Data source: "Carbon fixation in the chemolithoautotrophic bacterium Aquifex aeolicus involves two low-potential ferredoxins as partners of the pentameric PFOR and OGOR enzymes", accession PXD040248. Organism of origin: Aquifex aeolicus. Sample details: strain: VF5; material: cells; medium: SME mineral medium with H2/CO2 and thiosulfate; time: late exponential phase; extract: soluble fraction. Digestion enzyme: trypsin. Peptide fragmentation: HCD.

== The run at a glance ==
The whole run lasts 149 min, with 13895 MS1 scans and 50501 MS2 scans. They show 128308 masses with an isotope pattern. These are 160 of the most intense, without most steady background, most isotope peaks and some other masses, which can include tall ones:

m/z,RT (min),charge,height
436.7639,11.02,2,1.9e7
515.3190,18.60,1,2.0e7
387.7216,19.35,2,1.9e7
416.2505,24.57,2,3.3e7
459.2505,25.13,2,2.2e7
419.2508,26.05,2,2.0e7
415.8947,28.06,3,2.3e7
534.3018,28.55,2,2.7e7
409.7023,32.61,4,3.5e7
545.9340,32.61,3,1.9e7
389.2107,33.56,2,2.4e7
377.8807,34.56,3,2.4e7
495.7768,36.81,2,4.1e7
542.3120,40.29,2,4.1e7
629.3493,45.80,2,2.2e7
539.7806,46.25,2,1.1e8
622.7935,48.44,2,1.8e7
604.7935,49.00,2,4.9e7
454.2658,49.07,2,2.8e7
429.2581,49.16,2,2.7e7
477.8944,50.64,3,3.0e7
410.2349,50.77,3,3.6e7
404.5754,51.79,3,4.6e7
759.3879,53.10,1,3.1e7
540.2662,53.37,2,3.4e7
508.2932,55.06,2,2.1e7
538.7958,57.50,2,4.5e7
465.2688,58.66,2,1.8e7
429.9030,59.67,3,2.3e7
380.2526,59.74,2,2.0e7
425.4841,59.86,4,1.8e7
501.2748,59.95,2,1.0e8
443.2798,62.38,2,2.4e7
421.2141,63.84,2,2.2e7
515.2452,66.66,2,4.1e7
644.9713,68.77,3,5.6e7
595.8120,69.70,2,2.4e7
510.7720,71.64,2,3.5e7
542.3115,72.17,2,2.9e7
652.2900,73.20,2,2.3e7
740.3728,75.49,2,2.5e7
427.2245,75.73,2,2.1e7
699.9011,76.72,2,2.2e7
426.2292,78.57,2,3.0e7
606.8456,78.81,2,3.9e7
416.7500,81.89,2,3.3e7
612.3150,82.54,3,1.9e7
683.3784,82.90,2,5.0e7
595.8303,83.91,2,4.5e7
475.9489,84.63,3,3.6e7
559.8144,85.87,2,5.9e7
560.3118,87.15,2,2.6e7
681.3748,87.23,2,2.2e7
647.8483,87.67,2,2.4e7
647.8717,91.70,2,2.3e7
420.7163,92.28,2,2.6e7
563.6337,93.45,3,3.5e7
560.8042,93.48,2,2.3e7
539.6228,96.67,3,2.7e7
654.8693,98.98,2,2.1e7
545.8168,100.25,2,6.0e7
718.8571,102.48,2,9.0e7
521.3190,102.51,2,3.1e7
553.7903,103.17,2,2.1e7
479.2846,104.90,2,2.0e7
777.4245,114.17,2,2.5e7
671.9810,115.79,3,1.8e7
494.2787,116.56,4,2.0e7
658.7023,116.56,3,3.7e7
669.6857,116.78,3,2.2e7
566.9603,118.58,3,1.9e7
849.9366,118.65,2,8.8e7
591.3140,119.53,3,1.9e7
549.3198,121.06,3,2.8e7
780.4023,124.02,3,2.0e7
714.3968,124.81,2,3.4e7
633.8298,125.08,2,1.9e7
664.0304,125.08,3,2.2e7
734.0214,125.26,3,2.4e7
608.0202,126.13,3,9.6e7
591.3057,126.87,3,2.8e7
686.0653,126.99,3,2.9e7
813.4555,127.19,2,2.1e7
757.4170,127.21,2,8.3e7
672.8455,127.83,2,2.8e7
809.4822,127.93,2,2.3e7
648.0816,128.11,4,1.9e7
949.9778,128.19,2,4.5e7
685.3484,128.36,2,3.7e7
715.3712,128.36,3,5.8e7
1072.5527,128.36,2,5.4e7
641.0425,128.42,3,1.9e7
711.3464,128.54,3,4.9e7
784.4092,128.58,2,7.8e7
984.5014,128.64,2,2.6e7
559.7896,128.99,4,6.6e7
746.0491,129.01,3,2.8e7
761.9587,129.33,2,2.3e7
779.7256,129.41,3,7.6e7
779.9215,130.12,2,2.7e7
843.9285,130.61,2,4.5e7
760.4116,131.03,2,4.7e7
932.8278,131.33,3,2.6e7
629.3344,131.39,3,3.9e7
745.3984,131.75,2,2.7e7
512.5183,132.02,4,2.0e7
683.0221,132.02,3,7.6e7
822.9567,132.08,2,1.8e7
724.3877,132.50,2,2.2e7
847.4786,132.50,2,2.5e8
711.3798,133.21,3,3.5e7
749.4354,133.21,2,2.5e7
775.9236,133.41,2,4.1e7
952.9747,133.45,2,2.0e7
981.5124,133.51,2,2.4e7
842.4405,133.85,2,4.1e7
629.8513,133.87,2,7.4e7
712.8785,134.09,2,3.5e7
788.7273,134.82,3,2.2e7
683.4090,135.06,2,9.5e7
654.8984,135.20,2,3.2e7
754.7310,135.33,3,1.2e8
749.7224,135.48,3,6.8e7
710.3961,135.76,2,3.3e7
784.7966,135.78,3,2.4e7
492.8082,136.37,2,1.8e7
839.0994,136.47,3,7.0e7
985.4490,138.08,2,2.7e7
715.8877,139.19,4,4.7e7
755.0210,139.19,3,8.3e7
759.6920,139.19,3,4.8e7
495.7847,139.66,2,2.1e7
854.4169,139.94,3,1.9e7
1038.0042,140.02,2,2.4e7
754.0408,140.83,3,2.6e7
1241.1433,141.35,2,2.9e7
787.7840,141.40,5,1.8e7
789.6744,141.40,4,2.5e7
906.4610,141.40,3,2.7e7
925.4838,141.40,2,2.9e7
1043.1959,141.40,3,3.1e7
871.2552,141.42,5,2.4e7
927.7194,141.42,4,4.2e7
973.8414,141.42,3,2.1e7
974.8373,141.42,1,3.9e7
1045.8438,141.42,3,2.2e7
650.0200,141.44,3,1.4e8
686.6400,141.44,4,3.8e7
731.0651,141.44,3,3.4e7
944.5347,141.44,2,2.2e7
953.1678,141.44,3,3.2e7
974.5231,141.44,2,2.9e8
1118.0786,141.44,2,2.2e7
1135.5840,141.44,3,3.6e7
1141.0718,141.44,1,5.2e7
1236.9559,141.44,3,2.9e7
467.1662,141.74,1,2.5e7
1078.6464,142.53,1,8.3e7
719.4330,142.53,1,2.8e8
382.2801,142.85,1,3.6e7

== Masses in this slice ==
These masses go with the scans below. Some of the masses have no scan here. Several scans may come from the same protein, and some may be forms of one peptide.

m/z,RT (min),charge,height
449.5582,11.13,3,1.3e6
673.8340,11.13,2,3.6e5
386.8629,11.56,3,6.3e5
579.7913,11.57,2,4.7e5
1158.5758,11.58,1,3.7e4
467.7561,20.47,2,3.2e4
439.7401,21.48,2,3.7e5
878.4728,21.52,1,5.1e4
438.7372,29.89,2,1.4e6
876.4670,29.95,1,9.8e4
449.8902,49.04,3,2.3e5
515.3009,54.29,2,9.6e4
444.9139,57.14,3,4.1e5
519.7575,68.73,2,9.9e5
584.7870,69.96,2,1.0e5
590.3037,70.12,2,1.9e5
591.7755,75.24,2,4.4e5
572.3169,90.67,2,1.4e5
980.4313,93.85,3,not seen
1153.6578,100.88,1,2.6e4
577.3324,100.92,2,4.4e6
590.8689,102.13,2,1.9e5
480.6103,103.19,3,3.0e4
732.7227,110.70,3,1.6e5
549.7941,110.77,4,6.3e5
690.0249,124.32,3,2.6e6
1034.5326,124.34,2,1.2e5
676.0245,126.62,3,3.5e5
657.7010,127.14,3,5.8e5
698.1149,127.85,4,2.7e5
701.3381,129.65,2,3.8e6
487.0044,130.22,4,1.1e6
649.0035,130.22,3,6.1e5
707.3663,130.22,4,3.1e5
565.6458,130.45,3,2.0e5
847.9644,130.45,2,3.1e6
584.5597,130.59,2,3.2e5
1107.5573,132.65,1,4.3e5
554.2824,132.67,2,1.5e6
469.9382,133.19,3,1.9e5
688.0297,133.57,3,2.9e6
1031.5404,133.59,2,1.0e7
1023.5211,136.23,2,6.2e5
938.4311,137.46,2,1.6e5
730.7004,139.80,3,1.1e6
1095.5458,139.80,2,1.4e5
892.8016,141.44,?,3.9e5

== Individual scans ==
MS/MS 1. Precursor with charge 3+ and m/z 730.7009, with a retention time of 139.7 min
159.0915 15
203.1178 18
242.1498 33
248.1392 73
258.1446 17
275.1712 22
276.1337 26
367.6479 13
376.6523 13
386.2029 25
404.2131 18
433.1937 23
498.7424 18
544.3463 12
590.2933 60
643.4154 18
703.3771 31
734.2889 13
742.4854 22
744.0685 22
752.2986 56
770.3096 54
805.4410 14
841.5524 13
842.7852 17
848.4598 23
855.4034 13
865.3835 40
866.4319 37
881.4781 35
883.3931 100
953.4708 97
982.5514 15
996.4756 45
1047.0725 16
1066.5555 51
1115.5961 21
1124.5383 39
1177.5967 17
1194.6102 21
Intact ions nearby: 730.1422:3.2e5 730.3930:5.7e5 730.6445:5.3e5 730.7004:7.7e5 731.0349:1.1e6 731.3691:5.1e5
Potential peptides:
* HWDETTLLQISYLWEQK - secure, 99%
Source protein: Glutamyl-tRNA(Gln) amidotransferase subunit A (gatA, O66610)
Peak labels: 159.0915 is Imm-W, 242.1498 is int. LQ, 258.1446 is y2-NH3, 275.1712 is y2, 376.6523 is b6-H2O++, 386.2029 is y3-H2O, 404.2131 is y3, 433.1937 is b7-H2O++, 498.7424 is b8++, 590.2933 is y4, 703.3771 is y5, 752.2986 is b6-H2O, 770.3096 is b6, 855.4034 is a7, 865.3835 is b7-H2O, 866.4319 is y6, 883.3931 is b7, 953.4708 is y7, 996.4756 is b8, 1066.5555 is y8, 1124.5383 is b9, 1177.5967 is y9-NH3, 1194.6102 is y9

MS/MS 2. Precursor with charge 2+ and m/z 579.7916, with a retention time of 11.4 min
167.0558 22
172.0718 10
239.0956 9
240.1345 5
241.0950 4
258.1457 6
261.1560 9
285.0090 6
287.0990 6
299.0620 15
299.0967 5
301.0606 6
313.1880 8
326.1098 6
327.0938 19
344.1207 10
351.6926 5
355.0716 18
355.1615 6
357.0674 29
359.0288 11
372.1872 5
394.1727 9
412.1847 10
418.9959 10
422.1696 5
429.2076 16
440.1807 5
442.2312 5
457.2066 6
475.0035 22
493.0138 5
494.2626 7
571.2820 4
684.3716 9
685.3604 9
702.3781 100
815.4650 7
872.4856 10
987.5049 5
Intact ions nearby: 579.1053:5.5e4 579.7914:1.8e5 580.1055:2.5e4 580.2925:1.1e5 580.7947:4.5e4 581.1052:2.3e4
Potential peptides:
* GNDGLPSKENK - secure, 99%
Source protein: Beta lactamase (cphA2, O67103)
Peak labels: 172.0718 is b2, 240.1345 is int. KE-H2O, 258.1457 is int. KE, 261.1560 is y2, 287.0990 is b3, 313.1880 is int. PSK, 326.1098 is b4-H2O, 327.0938 is b4-NH3, 344.1207 is b4, 351.6926 is y6++, 372.1872 is y3-H2O, 429.2076 is a5, 440.1807 is b5-NH3, 442.2312 is int. PSKE, 457.2066 is b5, 494.2626 is y9++, 571.2820 is precursor-NH3++, 684.3716 is y6-H2O, 702.3781 is y6, 815.4650 is y7, 872.4856 is y8, 987.5049 is y9

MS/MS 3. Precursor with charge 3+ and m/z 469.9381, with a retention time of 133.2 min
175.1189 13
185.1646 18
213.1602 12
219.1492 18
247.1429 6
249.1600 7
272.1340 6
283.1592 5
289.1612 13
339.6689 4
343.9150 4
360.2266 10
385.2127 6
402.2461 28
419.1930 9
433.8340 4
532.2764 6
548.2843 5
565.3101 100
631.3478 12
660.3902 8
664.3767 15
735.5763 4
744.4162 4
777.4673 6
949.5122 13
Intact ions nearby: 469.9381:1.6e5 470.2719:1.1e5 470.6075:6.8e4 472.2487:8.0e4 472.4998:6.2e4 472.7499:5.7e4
Potential peptides:
* VLFVGDLVYINR - secure, 99%
Source protein: Beta lactamase (cphA2, O67103)
Peak labels: 175.1189 is y1, 185.1646 is a2, 213.1602 is b2, 219.1492 is int. FV-CO, 247.1429 is int. FV, 272.1340 is y2-NH3, 283.1592 is y4++, 289.1612 is y2, 360.2266 is b3, 385.2127 is y3-NH3, 402.2461 is y3, 419.1930 is int. FVGD, 548.2843 is y4-NH3, 565.3101 is y4, 631.3478 is b6, 664.3767 is y5, 777.4673 is y6, 949.5122 is y8

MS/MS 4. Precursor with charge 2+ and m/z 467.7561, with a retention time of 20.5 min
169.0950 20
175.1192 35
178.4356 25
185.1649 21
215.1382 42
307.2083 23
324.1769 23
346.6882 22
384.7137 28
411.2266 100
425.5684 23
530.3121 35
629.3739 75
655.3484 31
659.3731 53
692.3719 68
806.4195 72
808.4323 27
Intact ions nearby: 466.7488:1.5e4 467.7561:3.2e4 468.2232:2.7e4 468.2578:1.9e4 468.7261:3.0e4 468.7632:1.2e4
Potential peptides: unassigned

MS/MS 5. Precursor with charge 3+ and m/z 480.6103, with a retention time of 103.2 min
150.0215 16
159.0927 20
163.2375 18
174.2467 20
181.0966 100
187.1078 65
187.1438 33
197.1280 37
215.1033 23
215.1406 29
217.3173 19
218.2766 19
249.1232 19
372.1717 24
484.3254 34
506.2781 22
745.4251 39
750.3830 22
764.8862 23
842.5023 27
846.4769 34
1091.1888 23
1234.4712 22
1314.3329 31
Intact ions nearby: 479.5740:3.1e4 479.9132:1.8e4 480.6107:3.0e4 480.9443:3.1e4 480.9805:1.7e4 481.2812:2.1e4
Potential peptides: not identified

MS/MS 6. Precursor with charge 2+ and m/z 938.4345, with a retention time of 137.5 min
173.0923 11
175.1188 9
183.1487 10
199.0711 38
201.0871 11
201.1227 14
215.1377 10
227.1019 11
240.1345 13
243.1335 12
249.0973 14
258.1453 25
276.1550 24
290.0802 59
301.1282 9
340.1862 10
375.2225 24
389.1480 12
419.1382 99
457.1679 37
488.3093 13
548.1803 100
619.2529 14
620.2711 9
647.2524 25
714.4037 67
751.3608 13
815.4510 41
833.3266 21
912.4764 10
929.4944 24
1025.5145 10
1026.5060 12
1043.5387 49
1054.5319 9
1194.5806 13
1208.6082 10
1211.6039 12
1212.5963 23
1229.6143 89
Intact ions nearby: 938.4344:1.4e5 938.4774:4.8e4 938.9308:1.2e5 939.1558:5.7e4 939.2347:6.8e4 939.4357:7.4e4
Potential peptides:
* (pyro)-QFC(cam)EVWNNTPELVEK - secure, 99%
Source protein: SCP2 domain-containing protein (aq_026, O66445)
Peak labels: 215.1377 is int. EL-CO, 227.1019 is int. PE, 243.1335 is int. EL, 258.1453 is y2-H2O, 276.1550 is y2, 290.0802 is int. C(cam)E, 301.1282 is int. WN, 340.1862 is int. PEL, 375.2225 is y3, 389.1480 is int. C(cam)EV, 419.1382 is b3, 488.3093 is y4, 548.1803 is b4, 619.2529 is a5, 647.2524 is b5, 714.4037 is y6, 815.4510 is y7, 833.3266 is b6, 929.4944 is y8, 1026.5060 is y9-NH3, 1043.5387 is y9, 1211.6039 is y10-H2O, 1212.5963 is y10-NH3, 1229.6143 is y10

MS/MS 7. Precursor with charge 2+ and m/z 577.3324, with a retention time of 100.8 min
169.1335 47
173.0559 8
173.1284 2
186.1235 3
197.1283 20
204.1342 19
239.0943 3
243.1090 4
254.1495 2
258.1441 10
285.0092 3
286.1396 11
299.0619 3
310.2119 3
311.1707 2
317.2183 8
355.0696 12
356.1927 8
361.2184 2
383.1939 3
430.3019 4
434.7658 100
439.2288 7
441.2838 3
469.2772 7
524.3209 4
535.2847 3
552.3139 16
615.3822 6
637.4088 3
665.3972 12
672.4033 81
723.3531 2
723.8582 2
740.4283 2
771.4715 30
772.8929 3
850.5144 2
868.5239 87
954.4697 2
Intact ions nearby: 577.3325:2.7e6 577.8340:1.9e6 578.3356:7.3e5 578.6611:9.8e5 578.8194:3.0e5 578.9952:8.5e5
Potential peptides:
* DGLPVGGQLIGK - secure, 99%
Source protein: Glutamyl-tRNA(Gln) amidotransferase subunit A (gatA, O66610)
Peak labels: 169.1335 is int. PV-CO, 173.0559 is b2, 186.1235 is y2-H2O, 197.1283 is int. PV, 204.1342 is y2, 243.1090 is int. GGQ, 254.1495 is int. PVG, 258.1441 is a3, 286.1396 is b3, 310.2119 is int. LPV, 311.1707 is int. PVGG, 317.2183 is y3, 356.1927 is int. GGQL, 383.1939 is b4, 430.3019 is y4, 434.7658 is y9++, 439.2288 is int. PVGGQ, 552.3139 is int. PVGGQL, 615.3822 is y6, 672.4033 is y7, 771.4715 is y8, 868.5239 is y9

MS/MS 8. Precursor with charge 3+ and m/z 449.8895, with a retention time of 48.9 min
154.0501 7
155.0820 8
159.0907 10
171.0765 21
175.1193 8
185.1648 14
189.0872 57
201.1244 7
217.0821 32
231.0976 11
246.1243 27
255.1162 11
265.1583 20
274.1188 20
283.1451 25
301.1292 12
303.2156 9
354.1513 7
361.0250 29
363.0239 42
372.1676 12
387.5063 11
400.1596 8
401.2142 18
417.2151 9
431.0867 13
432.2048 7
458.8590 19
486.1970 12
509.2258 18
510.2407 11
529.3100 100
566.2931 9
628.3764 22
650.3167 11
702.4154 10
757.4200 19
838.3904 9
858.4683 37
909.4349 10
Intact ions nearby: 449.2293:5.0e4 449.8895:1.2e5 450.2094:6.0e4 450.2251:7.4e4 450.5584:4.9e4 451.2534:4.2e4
Potential peptides:
* SESWTEVPERK - secure, 99%
Source protein: SCP2 domain-containing protein (aq_026, O66445)
Peak labels: 159.0907 is Imm-W, 189.0872 is a2, 217.0821 is b2, 231.0976 is int. TE, 246.1243 is int. SW-CO, 265.1583 is y4++, 274.1188 is int. SW, 303.2156 is y2, 529.3100 is y4, 566.2931 is y9++, 628.3764 is y5, 757.4200 is y6, 858.4683 is y7

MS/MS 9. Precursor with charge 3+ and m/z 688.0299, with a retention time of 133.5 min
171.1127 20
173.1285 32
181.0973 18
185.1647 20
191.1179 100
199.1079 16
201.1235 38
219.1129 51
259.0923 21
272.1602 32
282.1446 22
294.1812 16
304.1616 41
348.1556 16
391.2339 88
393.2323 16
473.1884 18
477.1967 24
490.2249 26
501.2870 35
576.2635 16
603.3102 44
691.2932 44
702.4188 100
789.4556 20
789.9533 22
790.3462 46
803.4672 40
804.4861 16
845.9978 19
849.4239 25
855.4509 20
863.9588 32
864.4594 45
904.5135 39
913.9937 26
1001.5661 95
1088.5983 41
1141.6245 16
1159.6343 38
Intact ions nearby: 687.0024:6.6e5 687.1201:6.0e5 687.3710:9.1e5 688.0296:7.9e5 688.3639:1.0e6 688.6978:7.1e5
Potential peptides:
* AFEEVDVIASPTTPTLPFK - secure, 99%
Source protein: Glutamyl-tRNA(Gln) amidotransferase subunit A (gatA, O66610)
Peak labels: 171.1127 is int. PT-CO, 181.0973 is int. PT-H2O, 191.1179 is a2, 199.1079 is int. PT, 219.1129 is b2, 259.0923 is int. EE, 272.1602 is int. IAS, 294.1812 is y2, 348.1556 is b3, 391.2339 is y3, 393.2323 is y7-H2O++, 473.1884 is int. EEVD, 477.1967 is b4, 501.2870 is y9++, 576.2635 is b5, 691.2932 is b6, 702.4188 is y6, 803.4672 is y7, 904.5135 is y8, 1001.5661 is y9, 1088.5983 is y10, 1141.6245 is y11-H2O, 1159.6343 is y11

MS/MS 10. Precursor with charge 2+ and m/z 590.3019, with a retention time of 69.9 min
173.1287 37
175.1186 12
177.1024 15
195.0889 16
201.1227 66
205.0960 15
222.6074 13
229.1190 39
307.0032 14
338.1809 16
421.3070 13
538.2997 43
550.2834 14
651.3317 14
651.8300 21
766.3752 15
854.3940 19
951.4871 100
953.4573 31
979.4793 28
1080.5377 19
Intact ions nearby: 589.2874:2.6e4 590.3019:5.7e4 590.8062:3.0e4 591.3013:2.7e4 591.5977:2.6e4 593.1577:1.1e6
Potential peptides:
* VEGNEISLYR - favoured, 80%
Source protein: 5-formyltetrahydrofolate cyclo-ligase (aq_1731, O67621), if the peptide is right
Peak labels: 175.1186 is y1, 201.1227 is a2, 229.1190 is b2, 338.1809 is y2, 538.2997 is y4, 951.4871 is y8, 1080.5377 is y9

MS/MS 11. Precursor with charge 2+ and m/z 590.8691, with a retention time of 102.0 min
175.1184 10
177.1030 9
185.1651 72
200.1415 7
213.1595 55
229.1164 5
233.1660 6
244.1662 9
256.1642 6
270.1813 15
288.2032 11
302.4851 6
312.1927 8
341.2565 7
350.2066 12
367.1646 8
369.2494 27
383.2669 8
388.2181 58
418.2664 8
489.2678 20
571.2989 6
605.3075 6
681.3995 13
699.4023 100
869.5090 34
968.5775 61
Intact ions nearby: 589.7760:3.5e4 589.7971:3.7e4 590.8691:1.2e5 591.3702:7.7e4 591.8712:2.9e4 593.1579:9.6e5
Potential peptides:
* VIVGLPLTPSGK - secure, 99%
Source protein: Putative pre-16S rRNA nuclease (aq_1498, O67469)
Peak labels: 185.1651 is a2, 213.1595 is b2, 270.1813 is int. IVG, 312.1927 is int. PLT, 341.2565 is a4, 350.2066 is y7++, 369.2494 is b4, 383.2669 is int. IVGL, 388.2181 is y4, 489.2678 is y5, 681.3995 is y7-H2O, 699.4023 is y7, 869.5090 is y9, 968.5775 is y10

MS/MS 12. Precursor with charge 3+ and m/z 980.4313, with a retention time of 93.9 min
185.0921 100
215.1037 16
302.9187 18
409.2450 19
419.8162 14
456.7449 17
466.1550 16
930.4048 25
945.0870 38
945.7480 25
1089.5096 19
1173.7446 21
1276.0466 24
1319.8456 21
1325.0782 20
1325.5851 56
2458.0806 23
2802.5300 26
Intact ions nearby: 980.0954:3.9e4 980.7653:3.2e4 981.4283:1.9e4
Potential peptides: unidentified

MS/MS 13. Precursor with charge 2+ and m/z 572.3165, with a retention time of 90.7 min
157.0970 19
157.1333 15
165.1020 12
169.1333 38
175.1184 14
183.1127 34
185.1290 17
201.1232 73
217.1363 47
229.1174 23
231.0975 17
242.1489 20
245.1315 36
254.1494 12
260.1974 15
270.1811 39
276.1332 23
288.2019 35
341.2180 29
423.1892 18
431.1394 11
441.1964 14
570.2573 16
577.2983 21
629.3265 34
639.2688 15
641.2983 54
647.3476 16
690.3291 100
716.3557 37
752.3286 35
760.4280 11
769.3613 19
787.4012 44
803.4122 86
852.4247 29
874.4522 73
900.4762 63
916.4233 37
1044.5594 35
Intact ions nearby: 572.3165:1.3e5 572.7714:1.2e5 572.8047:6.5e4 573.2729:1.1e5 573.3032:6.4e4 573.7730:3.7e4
Potential peptides:
* VGLAIGDEELK - secure, 99%
Source protein: Putative pre-16S rRNA nuclease (aq_1498, O67469)
Peak labels: 157.0970 is b2, 242.1489 is int. GLA, 260.1974 is y2, 270.1811 is b3, 341.2180 is b4, 431.1394 is int. GDEE, 690.3291 is y6, 803.4122 is y7, 874.4522 is y8, 1044.5594 is y10
Probably mixed in: EVFQAFM(ox)EK/2 at m/z 572.77, with 229.1174 is b2, 423.1892 is y3, 570.2573 is y4, 641.2983 is y5, 916.4233 is y7

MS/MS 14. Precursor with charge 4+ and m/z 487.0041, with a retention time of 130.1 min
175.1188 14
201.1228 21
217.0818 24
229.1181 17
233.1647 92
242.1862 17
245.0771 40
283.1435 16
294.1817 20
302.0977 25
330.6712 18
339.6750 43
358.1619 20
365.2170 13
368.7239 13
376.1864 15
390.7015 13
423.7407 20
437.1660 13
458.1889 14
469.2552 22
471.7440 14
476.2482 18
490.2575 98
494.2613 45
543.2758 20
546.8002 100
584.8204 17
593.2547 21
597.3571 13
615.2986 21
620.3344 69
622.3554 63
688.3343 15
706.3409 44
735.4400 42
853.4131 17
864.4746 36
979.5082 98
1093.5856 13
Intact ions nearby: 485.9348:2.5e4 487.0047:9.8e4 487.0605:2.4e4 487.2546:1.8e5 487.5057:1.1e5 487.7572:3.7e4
Potential peptides:
* LKDEGYFIDEIKEAFK - secure, 99%
Source protein: Beta lactamase (cphA2, O67103)
Peak labels: 201.1228 is int. ID-CO, 217.0818 is int. DE-CO, 229.1181 is int. ID, 242.1862 is b2, 245.0771 is int. DE, 294.1817 is y2, 302.0977 is int. DEG, 358.1619 is int. IDE, 365.2170 is y3, 376.1864 is int. FID, 423.7407 is y7-H2O++, 476.2482 is y4-H2O, 490.2575 is y8++, 494.2613 is y4, 543.2758 is b5, 546.8002 is y9++, 620.3344 is y10++, 622.3554 is y5, 688.3343 is b6-H2O, 706.3409 is b6, 735.4400 is y6, 853.4131 is b7, 864.4746 is y7, 979.5082 is y8

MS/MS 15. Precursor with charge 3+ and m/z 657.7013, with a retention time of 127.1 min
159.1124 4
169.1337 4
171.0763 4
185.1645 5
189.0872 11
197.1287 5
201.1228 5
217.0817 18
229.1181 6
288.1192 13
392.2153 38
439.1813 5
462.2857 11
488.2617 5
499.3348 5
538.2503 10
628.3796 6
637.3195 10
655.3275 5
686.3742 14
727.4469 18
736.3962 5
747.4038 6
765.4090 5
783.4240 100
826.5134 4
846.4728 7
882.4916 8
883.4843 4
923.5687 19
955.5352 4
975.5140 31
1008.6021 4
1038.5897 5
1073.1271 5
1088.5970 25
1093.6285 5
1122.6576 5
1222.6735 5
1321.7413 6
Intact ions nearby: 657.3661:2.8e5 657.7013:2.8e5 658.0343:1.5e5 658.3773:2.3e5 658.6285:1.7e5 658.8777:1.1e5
Potential peptides:
* FKGVLDSVELVPPDEVVK at M+1 - probable, 90%
Source protein: Beta lactamase (cphA2, O67103)
Peak labels: 169.1337 is int. VP-CO, 197.1287 is int. VP, 201.1228 is int. LD-CO, 229.1181 is int. LD, 392.2153 is y7++, 439.1813 is int. PPDE, 488.2617 is b9++, 538.2503 is int. PPDEV, 637.3195 is int. PPDEVV, 686.3742 is y6, 747.4038 is b7, 765.4090 is y7-H2O, 783.4240 is y7, 846.4728 is b8, 882.4916 is y8, 975.5140 is b9, 1088.5970 is b10

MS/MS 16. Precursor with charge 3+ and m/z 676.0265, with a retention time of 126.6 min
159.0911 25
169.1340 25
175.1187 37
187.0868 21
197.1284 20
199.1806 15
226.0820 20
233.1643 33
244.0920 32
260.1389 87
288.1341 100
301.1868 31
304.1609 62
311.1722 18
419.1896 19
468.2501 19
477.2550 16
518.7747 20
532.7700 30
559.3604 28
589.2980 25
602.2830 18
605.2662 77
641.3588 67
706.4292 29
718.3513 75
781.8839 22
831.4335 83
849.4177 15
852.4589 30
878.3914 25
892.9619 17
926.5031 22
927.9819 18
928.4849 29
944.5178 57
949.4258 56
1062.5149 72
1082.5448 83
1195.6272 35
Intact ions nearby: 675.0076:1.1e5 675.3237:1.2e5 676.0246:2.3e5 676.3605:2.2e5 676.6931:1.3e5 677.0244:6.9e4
Potential peptides:
* LREELPNTEIILWDER - secure, 99%
Source protein: Putative pre-16S rRNA nuclease (aq_1498, O67469)
Peak labels: 159.0911 is Imm-W, 175.1187 is y1, 304.1609 is y2, 419.1896 is y3, 468.2501 is b8-H2O++, 477.2550 is b8++, 532.7700 is b9-H2O++, 605.2662 is y4, 641.3588 is b5, 718.3513 is y5, 831.4335 is y6, 852.4589 is b7, 926.5031 is y7-H2O, 944.5178 is y7, 1082.5448 is b9, 1195.6272 is b10

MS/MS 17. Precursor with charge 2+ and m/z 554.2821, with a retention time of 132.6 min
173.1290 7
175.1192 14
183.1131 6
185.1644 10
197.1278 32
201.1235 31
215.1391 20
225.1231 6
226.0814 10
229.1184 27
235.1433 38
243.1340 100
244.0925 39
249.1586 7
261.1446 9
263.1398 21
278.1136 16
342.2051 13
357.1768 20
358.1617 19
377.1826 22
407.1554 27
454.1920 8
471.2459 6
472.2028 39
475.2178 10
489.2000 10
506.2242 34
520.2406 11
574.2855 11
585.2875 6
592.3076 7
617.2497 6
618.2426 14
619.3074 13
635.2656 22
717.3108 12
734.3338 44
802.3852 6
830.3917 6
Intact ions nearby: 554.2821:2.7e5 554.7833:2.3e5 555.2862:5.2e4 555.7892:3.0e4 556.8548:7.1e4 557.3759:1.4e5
Potential peptides:
* VYNELDLEL - secure, 99%
Source protein: Beta lactamase (cphA2, O67103)
Peak labels: 201.1235 is int. LD-CO, 226.0814 is int. NE-H2O, 229.1184 is int. LD, 235.1433 is a2, 243.1340 is y2-H2O, 244.0925 is int. NE, 261.1446 is y2, 263.1398 is b2, 278.1136 is int. YN, 342.2051 is int. LDL, 357.1768 is int. NEL, 358.1617 is int. ELD, 377.1826 is b3, 407.1554 is int. YNE, 471.2459 is y4-H2O, 472.2028 is int. NELD, 489.2000 is b4-NH3, 506.2242 is b4, 520.2406 is int. YNEL, 619.3074 is b5, 717.3108 is b6-NH3, 734.3338 is b6, 830.3917 is b7-NH3

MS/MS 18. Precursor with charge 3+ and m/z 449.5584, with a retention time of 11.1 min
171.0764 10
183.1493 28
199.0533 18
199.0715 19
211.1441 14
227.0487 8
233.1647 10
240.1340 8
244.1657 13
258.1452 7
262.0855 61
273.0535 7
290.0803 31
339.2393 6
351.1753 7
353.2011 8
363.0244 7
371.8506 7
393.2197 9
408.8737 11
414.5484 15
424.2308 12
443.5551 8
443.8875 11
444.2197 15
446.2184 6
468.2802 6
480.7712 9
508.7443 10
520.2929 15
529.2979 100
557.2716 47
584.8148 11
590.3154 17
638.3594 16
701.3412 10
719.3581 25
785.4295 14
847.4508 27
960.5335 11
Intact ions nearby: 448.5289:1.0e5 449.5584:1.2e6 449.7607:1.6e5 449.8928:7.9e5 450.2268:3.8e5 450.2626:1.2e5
Potential peptides:
* C(cam)EPLKEGEKEK - secure, 99%
Source protein: Uncharacterized protein aq_1029 (aq_1029, O67138)
Peak labels: 183.1493 is int. PL-CO, 211.1441 is int. PL, 258.1452 is y2-H2O, 262.0855 is a2, 290.0803 is b2, 339.2393 is int. PLK, 351.1753 is y6-H2O++, 353.2011 is y9+++, 424.2308 is y7++, 443.5551 is precursor-H2O+++, 443.8875 is precursor-NH3+++, 444.2197 is precursor-NH3+++ iso1, 468.2802 is int. EPLK, 480.7712 is y8++, 520.2929 is y9-H2O++, 529.2979 is y9++, 584.8148 is y10-H2O++, 590.3154 is y5, 701.3412 is y6-H2O, 719.3581 is y6, 847.4508 is y7, 960.5335 is y8

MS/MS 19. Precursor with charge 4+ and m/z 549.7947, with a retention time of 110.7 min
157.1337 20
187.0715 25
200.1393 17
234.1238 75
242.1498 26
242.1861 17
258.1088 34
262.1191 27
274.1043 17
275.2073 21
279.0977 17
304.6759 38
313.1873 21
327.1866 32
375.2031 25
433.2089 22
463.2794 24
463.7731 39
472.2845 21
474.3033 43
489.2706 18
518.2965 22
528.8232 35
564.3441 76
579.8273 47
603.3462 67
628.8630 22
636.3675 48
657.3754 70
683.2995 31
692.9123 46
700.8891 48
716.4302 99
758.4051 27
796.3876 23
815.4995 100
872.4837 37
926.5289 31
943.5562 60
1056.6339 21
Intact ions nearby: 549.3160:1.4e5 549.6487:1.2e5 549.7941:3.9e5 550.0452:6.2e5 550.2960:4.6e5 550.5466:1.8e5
Potential peptides:
* LKEFYDSGEALQVLEAQKK - secure, 99%
Source protein: Beta lactamase (cphA2, O67103)
Peak labels: 187.0715 is int. GE, 242.1498 is int. LQ, 242.1861 is b2, 258.1088 is int. GEA, 274.1043 is int. SGE, 275.2073 is y2, 279.0977 is int. YD, 313.1873 is int. ALQ, 433.2089 is b7-H2O++, 463.2794 is y8-H2O++, 463.7731 is y8-NH3++, 472.2845 is y8++, 474.3033 is y4, 518.2965 is b4, 528.8232 is y9++, 564.3441 is y10++, 603.3462 is y5, 628.8630 is y11++, 657.3754 is y12++, 700.8891 is y13++, 716.4302 is y6, 758.4051 is y14++, 796.3876 is b6, 815.4995 is y7, 926.5289 is y8-NH3, 943.5562 is y8, 1056.6339 is y9

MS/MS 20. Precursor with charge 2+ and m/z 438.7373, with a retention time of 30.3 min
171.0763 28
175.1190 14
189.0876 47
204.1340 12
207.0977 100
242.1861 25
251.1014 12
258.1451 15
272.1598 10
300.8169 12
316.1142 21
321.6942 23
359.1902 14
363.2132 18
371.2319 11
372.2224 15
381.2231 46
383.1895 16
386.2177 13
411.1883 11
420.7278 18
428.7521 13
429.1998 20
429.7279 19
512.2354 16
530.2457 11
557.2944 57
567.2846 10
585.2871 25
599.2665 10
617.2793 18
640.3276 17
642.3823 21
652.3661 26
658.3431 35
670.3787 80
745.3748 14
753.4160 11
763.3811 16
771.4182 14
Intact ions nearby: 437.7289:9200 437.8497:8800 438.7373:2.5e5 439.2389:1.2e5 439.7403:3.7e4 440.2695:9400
Potential peptides:
* LKEEGLTS - secure, 99%
Source protein: Uncharacterized protein aq_1029 (aq_1029, O67138)
Peak labels: 189.0876 is y2-H2O, 207.0977 is y2, 242.1861 is b2, 258.1451 is int. KE, 272.1598 is int. GLT, 316.1142 is int. EEG, 359.1902 is y4-H2O, 371.2319 is b3, 386.2177 is b7++, 429.1998 is int. EEGL, 429.7279 is precursor-H2O++, 557.2944 is b5, 617.2793 is y6-H2O, 642.3823 is a6, 652.3661 is b6-H2O, 670.3787 is b6, 745.3748 is y7-H2O, 753.4160 is b7-H2O, 763.3811 is y7, 771.4182 is b7

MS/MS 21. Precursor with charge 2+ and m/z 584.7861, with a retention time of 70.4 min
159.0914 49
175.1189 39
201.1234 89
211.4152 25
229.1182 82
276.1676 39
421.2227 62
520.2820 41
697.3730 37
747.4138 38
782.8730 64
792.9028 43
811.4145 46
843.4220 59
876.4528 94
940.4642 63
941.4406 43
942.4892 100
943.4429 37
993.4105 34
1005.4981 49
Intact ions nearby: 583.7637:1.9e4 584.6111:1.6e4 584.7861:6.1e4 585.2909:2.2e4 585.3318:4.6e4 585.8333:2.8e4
Potential peptides:
* VEENLYM(ox)VR - secure, 99%
Source protein: Beta lactamase (cphA2, O67103)
Peak labels: 175.1189 is y1, 201.1234 is a2, 229.1182 is b2, 421.2227 is y3, 697.3730 is y5, 747.4138 is y6-CH4SO, 811.4145 is y6, 876.4528 is y7-CH4SO, 940.4642 is y7, 1005.4981 is y8-CH4SO

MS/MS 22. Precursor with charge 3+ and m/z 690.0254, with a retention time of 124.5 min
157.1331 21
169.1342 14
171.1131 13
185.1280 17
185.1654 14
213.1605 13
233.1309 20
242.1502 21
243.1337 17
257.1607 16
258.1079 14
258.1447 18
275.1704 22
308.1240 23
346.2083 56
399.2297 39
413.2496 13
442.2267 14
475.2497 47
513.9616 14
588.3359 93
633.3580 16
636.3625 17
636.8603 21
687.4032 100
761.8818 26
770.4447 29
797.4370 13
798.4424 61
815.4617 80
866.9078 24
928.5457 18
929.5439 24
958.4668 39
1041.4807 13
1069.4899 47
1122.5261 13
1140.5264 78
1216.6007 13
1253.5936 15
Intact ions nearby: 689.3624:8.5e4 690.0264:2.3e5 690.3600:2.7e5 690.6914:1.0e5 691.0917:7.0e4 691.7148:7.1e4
Against scan 19, the neutral mass is about 128.10 Da lighter. Moved by the same mass: scan 19's y4 to 346.2083 (y3 here), y5 to 475.2497 (y4 here), y6 to 588.3359 (y5 here), y7 to 687.4032 (y6 here), y8 to 815.4617 (y7 here).
Potential peptides:
* LKEFYDSGEALQVLEAQK - probable, 90%
Source protein: Beta lactamase (cphA2, O67103)
Peak labels: 157.1331 is int. AL-CO, 185.1280 is int. AL, 185.1654 is int. VL-CO, 213.1605 is int. VL, 242.1502 is int. LQ, 243.1337 is int. LE, 257.1607 is y2-H2O, 258.1079 is int. GEA, 258.1447 is y2-NH3, 275.1704 is y2, 346.2083 is y3, 399.2297 is y7-H2O++, 442.2267 is int. EALQ, 475.2497 is y4, 588.3359 is y5, 687.4032 is y6, 798.4424 is y7-NH3, 815.4617 is y7, 928.5457 is y8, 1069.4899 is b9, 1140.5264 is b10, 1253.5936 is b11

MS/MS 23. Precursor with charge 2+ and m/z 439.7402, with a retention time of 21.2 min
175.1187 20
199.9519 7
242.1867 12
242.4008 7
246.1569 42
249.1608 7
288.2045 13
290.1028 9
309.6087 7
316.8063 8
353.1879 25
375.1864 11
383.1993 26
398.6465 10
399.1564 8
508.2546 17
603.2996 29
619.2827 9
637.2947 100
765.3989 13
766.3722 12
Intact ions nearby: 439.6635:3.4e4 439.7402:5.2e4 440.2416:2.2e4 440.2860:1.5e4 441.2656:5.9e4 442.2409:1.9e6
Potential peptides:
* LKEFDAR - secure, 99%
Source protein: Beta lactamase (cphA2, O67103)
Peak labels: 175.1187 is y1, 242.1867 is b2, 246.1569 is y2, 383.1993 is y6++, 508.2546 is y4, 619.2827 is y5-H2O, 637.2947 is y5, 765.3989 is y6

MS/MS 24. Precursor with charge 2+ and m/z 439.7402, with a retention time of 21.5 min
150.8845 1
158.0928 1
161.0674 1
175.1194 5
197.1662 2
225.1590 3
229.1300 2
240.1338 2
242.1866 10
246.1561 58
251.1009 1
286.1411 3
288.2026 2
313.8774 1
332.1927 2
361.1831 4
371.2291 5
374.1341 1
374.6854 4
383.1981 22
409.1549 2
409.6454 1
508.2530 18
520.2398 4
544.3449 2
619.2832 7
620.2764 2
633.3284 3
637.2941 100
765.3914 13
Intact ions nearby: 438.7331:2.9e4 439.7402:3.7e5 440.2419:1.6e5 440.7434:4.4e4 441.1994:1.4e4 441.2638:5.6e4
Same precursor as scan 23 and at about the same time. The peaks in common include scan 23's b2, y1, y2, y4, y5, y6 and y6++.
Potential peptides:
* LKEFDAR - secure, 99%
Source protein: Beta lactamase (cphA2, O67103)
Peak labels: 158.0928 is y1-NH3, 175.1194 is y1, 225.1590 is b2-NH3, 229.1300 is y2-NH3, 242.1866 is b2, 246.1561 is y2, 361.1831 is y3, 371.2291 is b3, 374.6854 is y6-NH3++, 383.1981 is y6++, 508.2530 is y4, 520.2398 is int. KEFD, 619.2832 is y5-H2O, 633.3284 is b5, 637.2941 is y5, 765.3914 is y6

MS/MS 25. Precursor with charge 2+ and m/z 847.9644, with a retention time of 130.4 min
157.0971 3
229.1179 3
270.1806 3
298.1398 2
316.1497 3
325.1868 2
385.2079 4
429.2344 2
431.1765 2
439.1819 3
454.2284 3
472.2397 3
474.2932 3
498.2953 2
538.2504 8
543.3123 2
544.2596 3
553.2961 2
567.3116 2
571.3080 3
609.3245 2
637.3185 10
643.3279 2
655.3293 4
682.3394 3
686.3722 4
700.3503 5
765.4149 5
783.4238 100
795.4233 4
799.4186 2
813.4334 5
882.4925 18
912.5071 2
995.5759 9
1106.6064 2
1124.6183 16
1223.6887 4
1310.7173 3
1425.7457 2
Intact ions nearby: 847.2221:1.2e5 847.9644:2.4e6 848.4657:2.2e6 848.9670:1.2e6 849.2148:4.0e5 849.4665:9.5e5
Potential peptides:
* GVLDSVELVPPDEVVK - secure, 99%
Source protein: Beta lactamase (cphA2, O67103)
Peak labels: 157.0971 is b2, 229.1179 is int. LD, 270.1806 is b3, 298.1398 is int. LDS-H2O, 316.1497 is int. LDS, 385.2079 is b4, 429.2344 is int. SVEL, 431.1765 is int. DSVE, 439.1819 is int. PPDE, 454.2284 is b5-H2O, 472.2397 is b5, 474.2932 is y4, 498.2953 is y9++, 538.2504 is int. PPDEV, 543.3123 is a6, 553.2961 is b6-H2O, 571.3080 is b6, 637.3185 is int. PPDEVV, 682.3394 is b7-H2O, 686.3722 is y6, 700.3503 is b7, 765.4149 is y7-H2O, 783.4238 is y7, 795.4233 is b8-H2O, 813.4334 is b8, 882.4925 is y8, 912.5071 is b9, 995.5759 is y9, 1106.6064 is b11, 1124.6183 is y10, 1223.6887 is y11, 1310.7173 is y12, 1425.7457 is y13

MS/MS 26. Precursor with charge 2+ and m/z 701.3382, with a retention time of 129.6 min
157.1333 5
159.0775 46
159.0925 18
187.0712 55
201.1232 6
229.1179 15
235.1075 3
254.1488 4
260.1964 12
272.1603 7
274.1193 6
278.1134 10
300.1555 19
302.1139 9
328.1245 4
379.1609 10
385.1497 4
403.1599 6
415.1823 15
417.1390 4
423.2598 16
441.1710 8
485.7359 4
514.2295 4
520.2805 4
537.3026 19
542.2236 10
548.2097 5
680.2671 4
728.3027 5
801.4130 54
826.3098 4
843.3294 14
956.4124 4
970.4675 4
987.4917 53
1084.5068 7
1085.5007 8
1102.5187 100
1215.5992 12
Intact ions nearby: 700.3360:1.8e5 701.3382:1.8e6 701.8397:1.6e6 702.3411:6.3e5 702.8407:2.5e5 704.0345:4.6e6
Potential peptides:
* DAIDWTYNYIK - secure, 99%
Source protein: Beta lactamase (cphA2, O67103)
Peak labels: 159.0775 is a2, 159.0925 is Imm-W, 187.0712 is b2, 201.1232 is int. ID-CO, 229.1179 is int. ID, 260.1964 is y2, 272.1603 is a3, 274.1193 is int. DW-CO, 278.1134 is int. YN, 300.1555 is b3, 302.1139 is int. DW, 379.1609 is int. TYN, 385.1497 is int. DWT-H2O, 403.1599 is int. DWT, 415.1823 is b4, 423.2598 is y3, 485.7359 is y7-NH3++, 520.2805 is y4-NH3, 537.3026 is y4, 542.2236 is int. TYNY, 801.4130 is y6, 970.4675 is y7-NH3, 987.4917 is y7, 1084.5068 is y8-H2O, 1085.5007 is y8-NH3, 1102.5187 is y8, 1215.5992 is y9

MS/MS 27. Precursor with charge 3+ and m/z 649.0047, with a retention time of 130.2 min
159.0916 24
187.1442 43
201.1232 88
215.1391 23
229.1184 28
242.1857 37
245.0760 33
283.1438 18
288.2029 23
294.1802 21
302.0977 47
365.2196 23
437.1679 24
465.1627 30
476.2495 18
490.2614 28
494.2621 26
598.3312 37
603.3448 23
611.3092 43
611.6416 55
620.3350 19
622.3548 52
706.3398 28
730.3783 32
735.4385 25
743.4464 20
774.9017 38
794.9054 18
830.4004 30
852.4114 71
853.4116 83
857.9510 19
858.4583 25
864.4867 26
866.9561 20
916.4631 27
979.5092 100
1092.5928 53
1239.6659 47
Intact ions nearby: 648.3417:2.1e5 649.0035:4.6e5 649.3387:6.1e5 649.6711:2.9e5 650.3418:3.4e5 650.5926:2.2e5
Same neutral mass as scan 14, in a different charge state and at about the same time. Shared peaks include scan 14's y3, y4, y5, y6, y7, y8, y8++ and y10++.
Potential peptides:
* LKDEGYFIDEIKEAFK - secure, 99%
Source protein: Beta lactamase (cphA2, O67103)
Peak labels: 201.1232 is int. ID-CO, 229.1184 is int. ID, 242.1857 is b2, 245.0760 is int. DE, 294.1802 is y2, 302.0977 is int. DEG, 365.2196 is y3, 465.1627 is int. DEGY, 476.2495 is y4-H2O, 490.2614 is y8++, 494.2621 is y4, 611.3092 is y15+++, 611.6416 is y15+++ iso1, 620.3350 is y10++, 622.3548 is y5, 706.3398 is b6, 730.3783 is y12++, 735.4385 is y6, 794.9054 is y13++, 852.4114 is y14++, 853.4116 is b7, 864.4867 is y7, 916.4631 is y15++, 979.5092 is y8, 1092.5928 is y9, 1239.6659 is y10

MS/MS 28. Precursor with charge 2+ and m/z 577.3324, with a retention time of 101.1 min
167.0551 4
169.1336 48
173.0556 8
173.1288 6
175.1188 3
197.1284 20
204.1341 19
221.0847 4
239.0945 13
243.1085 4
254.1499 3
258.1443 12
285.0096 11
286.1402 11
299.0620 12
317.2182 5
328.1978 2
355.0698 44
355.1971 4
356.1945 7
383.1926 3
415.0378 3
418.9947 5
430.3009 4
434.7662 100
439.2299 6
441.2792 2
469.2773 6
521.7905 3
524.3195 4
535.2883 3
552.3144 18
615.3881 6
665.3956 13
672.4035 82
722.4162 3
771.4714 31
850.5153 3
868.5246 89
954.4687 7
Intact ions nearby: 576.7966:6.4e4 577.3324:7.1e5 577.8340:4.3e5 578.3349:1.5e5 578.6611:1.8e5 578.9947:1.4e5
The same precursor as scan 7 and at about the same time. Recurring here: scan 7's y2, y3, y4, y6, y7, y8, y9 and y9++.
Potential peptides:
* DGLPVGGQLIGK - secure, 99%
Source protein: Glutamyl-tRNA(Gln) amidotransferase subunit A (gatA, O66610)
Peak labels: 169.1336 is int. PV-CO, 173.0556 is b2, 197.1284 is int. PV, 204.1341 is y2, 243.1085 is int. GGQ, 254.1499 is int. PVG, 258.1443 is a3, 286.1402 is b3, 317.2182 is y3, 355.1971 is a4, 356.1945 is int. GGQL, 383.1926 is b4, 430.3009 is y4, 434.7662 is y9++, 439.2299 is int. PVGGQ, 552.3144 is int. PVGGQL, 615.3881 is y6, 672.4035 is y7, 771.4714 is y8, 868.5246 is y9

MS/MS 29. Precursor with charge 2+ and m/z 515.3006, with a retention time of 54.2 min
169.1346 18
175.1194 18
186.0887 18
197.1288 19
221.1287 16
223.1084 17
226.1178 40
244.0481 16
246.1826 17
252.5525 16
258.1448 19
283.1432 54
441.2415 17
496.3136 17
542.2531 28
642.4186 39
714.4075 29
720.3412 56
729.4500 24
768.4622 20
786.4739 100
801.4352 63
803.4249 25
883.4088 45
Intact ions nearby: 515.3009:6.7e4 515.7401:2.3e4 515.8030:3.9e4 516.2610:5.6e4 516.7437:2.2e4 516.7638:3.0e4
Potential peptides: unidentified

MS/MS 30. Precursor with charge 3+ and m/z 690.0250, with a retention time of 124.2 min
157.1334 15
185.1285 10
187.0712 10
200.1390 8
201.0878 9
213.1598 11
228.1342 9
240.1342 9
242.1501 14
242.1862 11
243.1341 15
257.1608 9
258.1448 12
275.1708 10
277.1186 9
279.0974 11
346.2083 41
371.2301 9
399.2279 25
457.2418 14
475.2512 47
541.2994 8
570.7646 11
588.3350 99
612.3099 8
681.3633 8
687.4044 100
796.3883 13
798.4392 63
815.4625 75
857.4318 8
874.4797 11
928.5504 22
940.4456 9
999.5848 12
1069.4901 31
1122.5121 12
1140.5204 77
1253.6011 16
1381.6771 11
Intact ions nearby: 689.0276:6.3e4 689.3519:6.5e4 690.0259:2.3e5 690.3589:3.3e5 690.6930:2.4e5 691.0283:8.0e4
Same precursor as scan 22 and at about the same time. Recurring here: scan 22's b11, y2, y3, y4, y5, y6, y7 and y8.
Potential peptides:
* LKEFYDSGEALQVLEAQK - secure, 99%
Source protein: Beta lactamase (cphA2, O67103)
Peak labels: 157.1334 is int. AL-CO, 185.1285 is int. AL, 187.0712 is int. GE, 200.1390 is int. QV-CO, 201.0878 is int. EA, 213.1598 is int. VL, 228.1342 is int. QV, 242.1501 is int. LQ, 242.1862 is b2, 243.1341 is int. LE, 257.1608 is y2-H2O, 258.1448 is y2-NH3, 275.1708 is y2, 277.1186 is int. EF, 279.0974 is int. YD, 346.2083 is y3, 371.2301 is b3, 399.2279 is y7-H2O++, 457.2418 is y4-H2O, 475.2512 is y4, 570.7646 is b10++, 588.3350 is y5, 681.3633 is b5, 687.4044 is y6, 796.3883 is b6, 798.4392 is y7-NH3, 815.4625 is y7, 928.5504 is y8, 940.4456 is b8, 999.5848 is y9, 1069.4901 is b9, 1122.5121 is b10-H2O, 1140.5204 is b10, 1253.6011 is b11, 1381.6771 is b12

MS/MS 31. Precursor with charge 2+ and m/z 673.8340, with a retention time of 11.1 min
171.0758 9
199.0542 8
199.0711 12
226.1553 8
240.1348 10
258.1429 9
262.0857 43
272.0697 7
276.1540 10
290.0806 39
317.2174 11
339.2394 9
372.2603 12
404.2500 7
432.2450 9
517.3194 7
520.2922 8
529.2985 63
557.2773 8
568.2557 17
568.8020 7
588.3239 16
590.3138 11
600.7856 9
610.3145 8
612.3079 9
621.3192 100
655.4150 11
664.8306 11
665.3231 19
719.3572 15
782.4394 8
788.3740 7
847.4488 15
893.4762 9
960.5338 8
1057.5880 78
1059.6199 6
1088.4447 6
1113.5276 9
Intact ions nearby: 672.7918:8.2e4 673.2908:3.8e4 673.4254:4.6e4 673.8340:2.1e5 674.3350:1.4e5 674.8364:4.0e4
Same neutral mass as scan 18, in a different charge state and at about the same time. Recurring here: that scan's b2, y5, y6, y7, y8 and y9++.
Potential peptides:
* C(cam)EPLKEGEKEK - secure, 99%
Source protein: Uncharacterized protein aq_1029 (aq_1029, O67138)
Peak labels: 258.1429 is y2-H2O, 262.0857 is a2, 272.0697 is b2-H2O, 276.1540 is y2, 290.0806 is b2, 339.2394 is int. PLK, 404.2500 is y3, 520.2922 is y9-H2O++, 529.2985 is y9++, 590.3138 is y5, 600.7856 is b10++, 664.8306 is precursor-H2O++, 665.3231 is precursor-NH3++, 719.3572 is y6, 847.4488 is y7, 960.5338 is y8, 1057.5880 is y9

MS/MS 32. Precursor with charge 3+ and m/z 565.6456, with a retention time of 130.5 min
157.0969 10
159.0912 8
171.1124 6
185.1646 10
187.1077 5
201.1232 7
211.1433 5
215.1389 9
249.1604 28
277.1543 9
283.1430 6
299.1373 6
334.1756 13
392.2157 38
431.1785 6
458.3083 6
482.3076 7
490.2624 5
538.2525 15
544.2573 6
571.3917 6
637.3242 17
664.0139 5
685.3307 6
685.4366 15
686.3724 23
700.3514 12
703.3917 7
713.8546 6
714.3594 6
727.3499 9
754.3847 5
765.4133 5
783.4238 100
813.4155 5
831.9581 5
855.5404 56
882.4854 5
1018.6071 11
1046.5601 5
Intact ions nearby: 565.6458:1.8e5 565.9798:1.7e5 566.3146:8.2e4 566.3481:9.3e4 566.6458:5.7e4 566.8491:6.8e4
The same neutral mass as scan 25, at another charge and at about the same time. Shared peaks include scan 25's b2, b7, y6, y7 and y8.
Potential peptides:
* GVLDSVELVPPDEVVK - probable, 90%
Source protein: Beta lactamase (cphA2, O67103)
Peak labels: 157.0969 is b2, 392.2157 is y7++, 431.1785 is int. DSVE, 538.2525 is int. PPDEV, 686.3724 is y6, 700.3514 is b7, 765.4133 is y7-H2O, 783.4238 is y7, 882.4854 is y8
Probably mixed in: LYGINIIGLR/2 at m/z 566.35, with 277.1543 is b2, 334.1756 is b3, 458.3083 is y4, 571.3917 is y5, 685.4366 is y6, 855.5404 is y8, 1018.6071 is y9

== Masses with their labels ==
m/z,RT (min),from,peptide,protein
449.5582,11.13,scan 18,C(cam)EPLKEGEKEK,aq_1029
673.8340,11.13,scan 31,C(cam)EPLKEGEKEK,aq_1029
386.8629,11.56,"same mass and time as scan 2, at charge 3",GNDGLPSKENK,cphA2
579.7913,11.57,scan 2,GNDGLPSKENK,cphA2
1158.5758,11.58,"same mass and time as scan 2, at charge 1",GNDGLPSKENK,cphA2
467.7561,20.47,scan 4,not assigned,-
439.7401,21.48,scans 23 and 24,LKEFDAR,cphA2
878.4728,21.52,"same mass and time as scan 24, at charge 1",LKEFDAR,cphA2
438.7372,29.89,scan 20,LKEEGLTS,aq_1029
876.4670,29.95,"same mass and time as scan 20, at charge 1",LKEEGLTS,aq_1029
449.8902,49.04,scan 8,SESWTEVPERK,SCP2 domain-containing protein (O66445)
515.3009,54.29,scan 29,not assigned,-
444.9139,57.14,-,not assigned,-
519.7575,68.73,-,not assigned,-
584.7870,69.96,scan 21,VEENLYM(ox)VR,cphA2
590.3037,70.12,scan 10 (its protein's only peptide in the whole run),VEGNEISLYR (uncertain),"5-formyltetrahydrofolate cyclo-ligase (O67621), if the peptide is right (rests on one peptide)"
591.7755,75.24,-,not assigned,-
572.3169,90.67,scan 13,VGLAIGDEELK,aq_1498
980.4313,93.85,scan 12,not assigned,-
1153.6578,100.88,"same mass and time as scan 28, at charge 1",DGLPVGGQLIGK,gatA
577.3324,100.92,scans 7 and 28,DGLPVGGQLIGK,gatA
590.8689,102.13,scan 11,VIVGLPLTPSGK,aq_1498
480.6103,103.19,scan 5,not assigned,-
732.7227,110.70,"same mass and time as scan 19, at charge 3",LKEFYDSGEALQVLEAQKK,cphA2
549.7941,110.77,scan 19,LKEFYDSGEALQVLEAQKK,cphA2
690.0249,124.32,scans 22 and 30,LKEFYDSGEALQVLEAQK,cphA2
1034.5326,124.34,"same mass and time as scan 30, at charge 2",LKEFYDSGEALQVLEAQK,cphA2
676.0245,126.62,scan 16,LREELPNTEIILWDER,aq_1498
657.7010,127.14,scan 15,FKGVLDSVELVPPDEVVK at M+1,cphA2
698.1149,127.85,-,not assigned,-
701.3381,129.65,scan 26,DAIDWTYNYIK,cphA2
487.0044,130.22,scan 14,LKDEGYFIDEIKEAFK,cphA2
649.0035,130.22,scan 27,LKDEGYFIDEIKEAFK,cphA2
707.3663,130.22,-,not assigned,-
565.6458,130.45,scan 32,GVLDSVELVPPDEVVK,cphA2
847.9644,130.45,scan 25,GVLDSVELVPPDEVVK,cphA2
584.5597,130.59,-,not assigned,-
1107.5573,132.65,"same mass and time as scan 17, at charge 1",VYNELDLEL,cphA2
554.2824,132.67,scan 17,VYNELDLEL,cphA2
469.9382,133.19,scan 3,VLFVGDLVYINR,cphA2
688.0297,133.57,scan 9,AFEEVDVIASPTTPTLPFK,gatA
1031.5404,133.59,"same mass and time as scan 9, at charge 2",AFEEVDVIASPTTPTLPFK,gatA
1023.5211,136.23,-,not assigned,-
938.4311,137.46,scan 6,(pyro)-QFC(cam)EVWNNTPELVEK,SCP2 domain-containing protein (O66445)
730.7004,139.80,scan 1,HWDETTLLQISYLWEQK,gatA
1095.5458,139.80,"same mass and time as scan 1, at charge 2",HWDETTLLQISYLWEQK,gatA
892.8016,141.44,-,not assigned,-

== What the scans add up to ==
- Scans 1, 7, 9 and 28: 3 peptides of Glutamyl-tRNA(Gln) amidotransferase subunit A (gatA, O66610). These scans cover residues 385-403 and 440-468 of its 478 residues.
- Scans 2, 3, 14, 15, 17, 19, 21, 22, 23, 24, 25, 26, 27, 30 and 32: 11 peptides of Beta lactamase (cphA2, O67103). These scans cover residues 28-47, 121-139, 141-158, 193-204, 225-231, 244-254, 263-278 and 299-307 of its 307 residues.
- Scans 6 and 8: 2 peptides of SCP2 domain-containing protein (aq_026, O66445). These scans cover residues 28-42 and 46-56 of its 160 residues.
- Scans 11, 13 and 16: 3 peptides of Putative pre-16S rRNA nuclease (aq_1498, O67469). These scans cover residues 13-23, 52-63 and 78-93 of its 131 residues.
- Scans 18, 20 and 31: 2 peptides of Uncharacterized protein aq_1029 (aq_1029, O67138). These scans cover residues 113-131 of its 131 residues.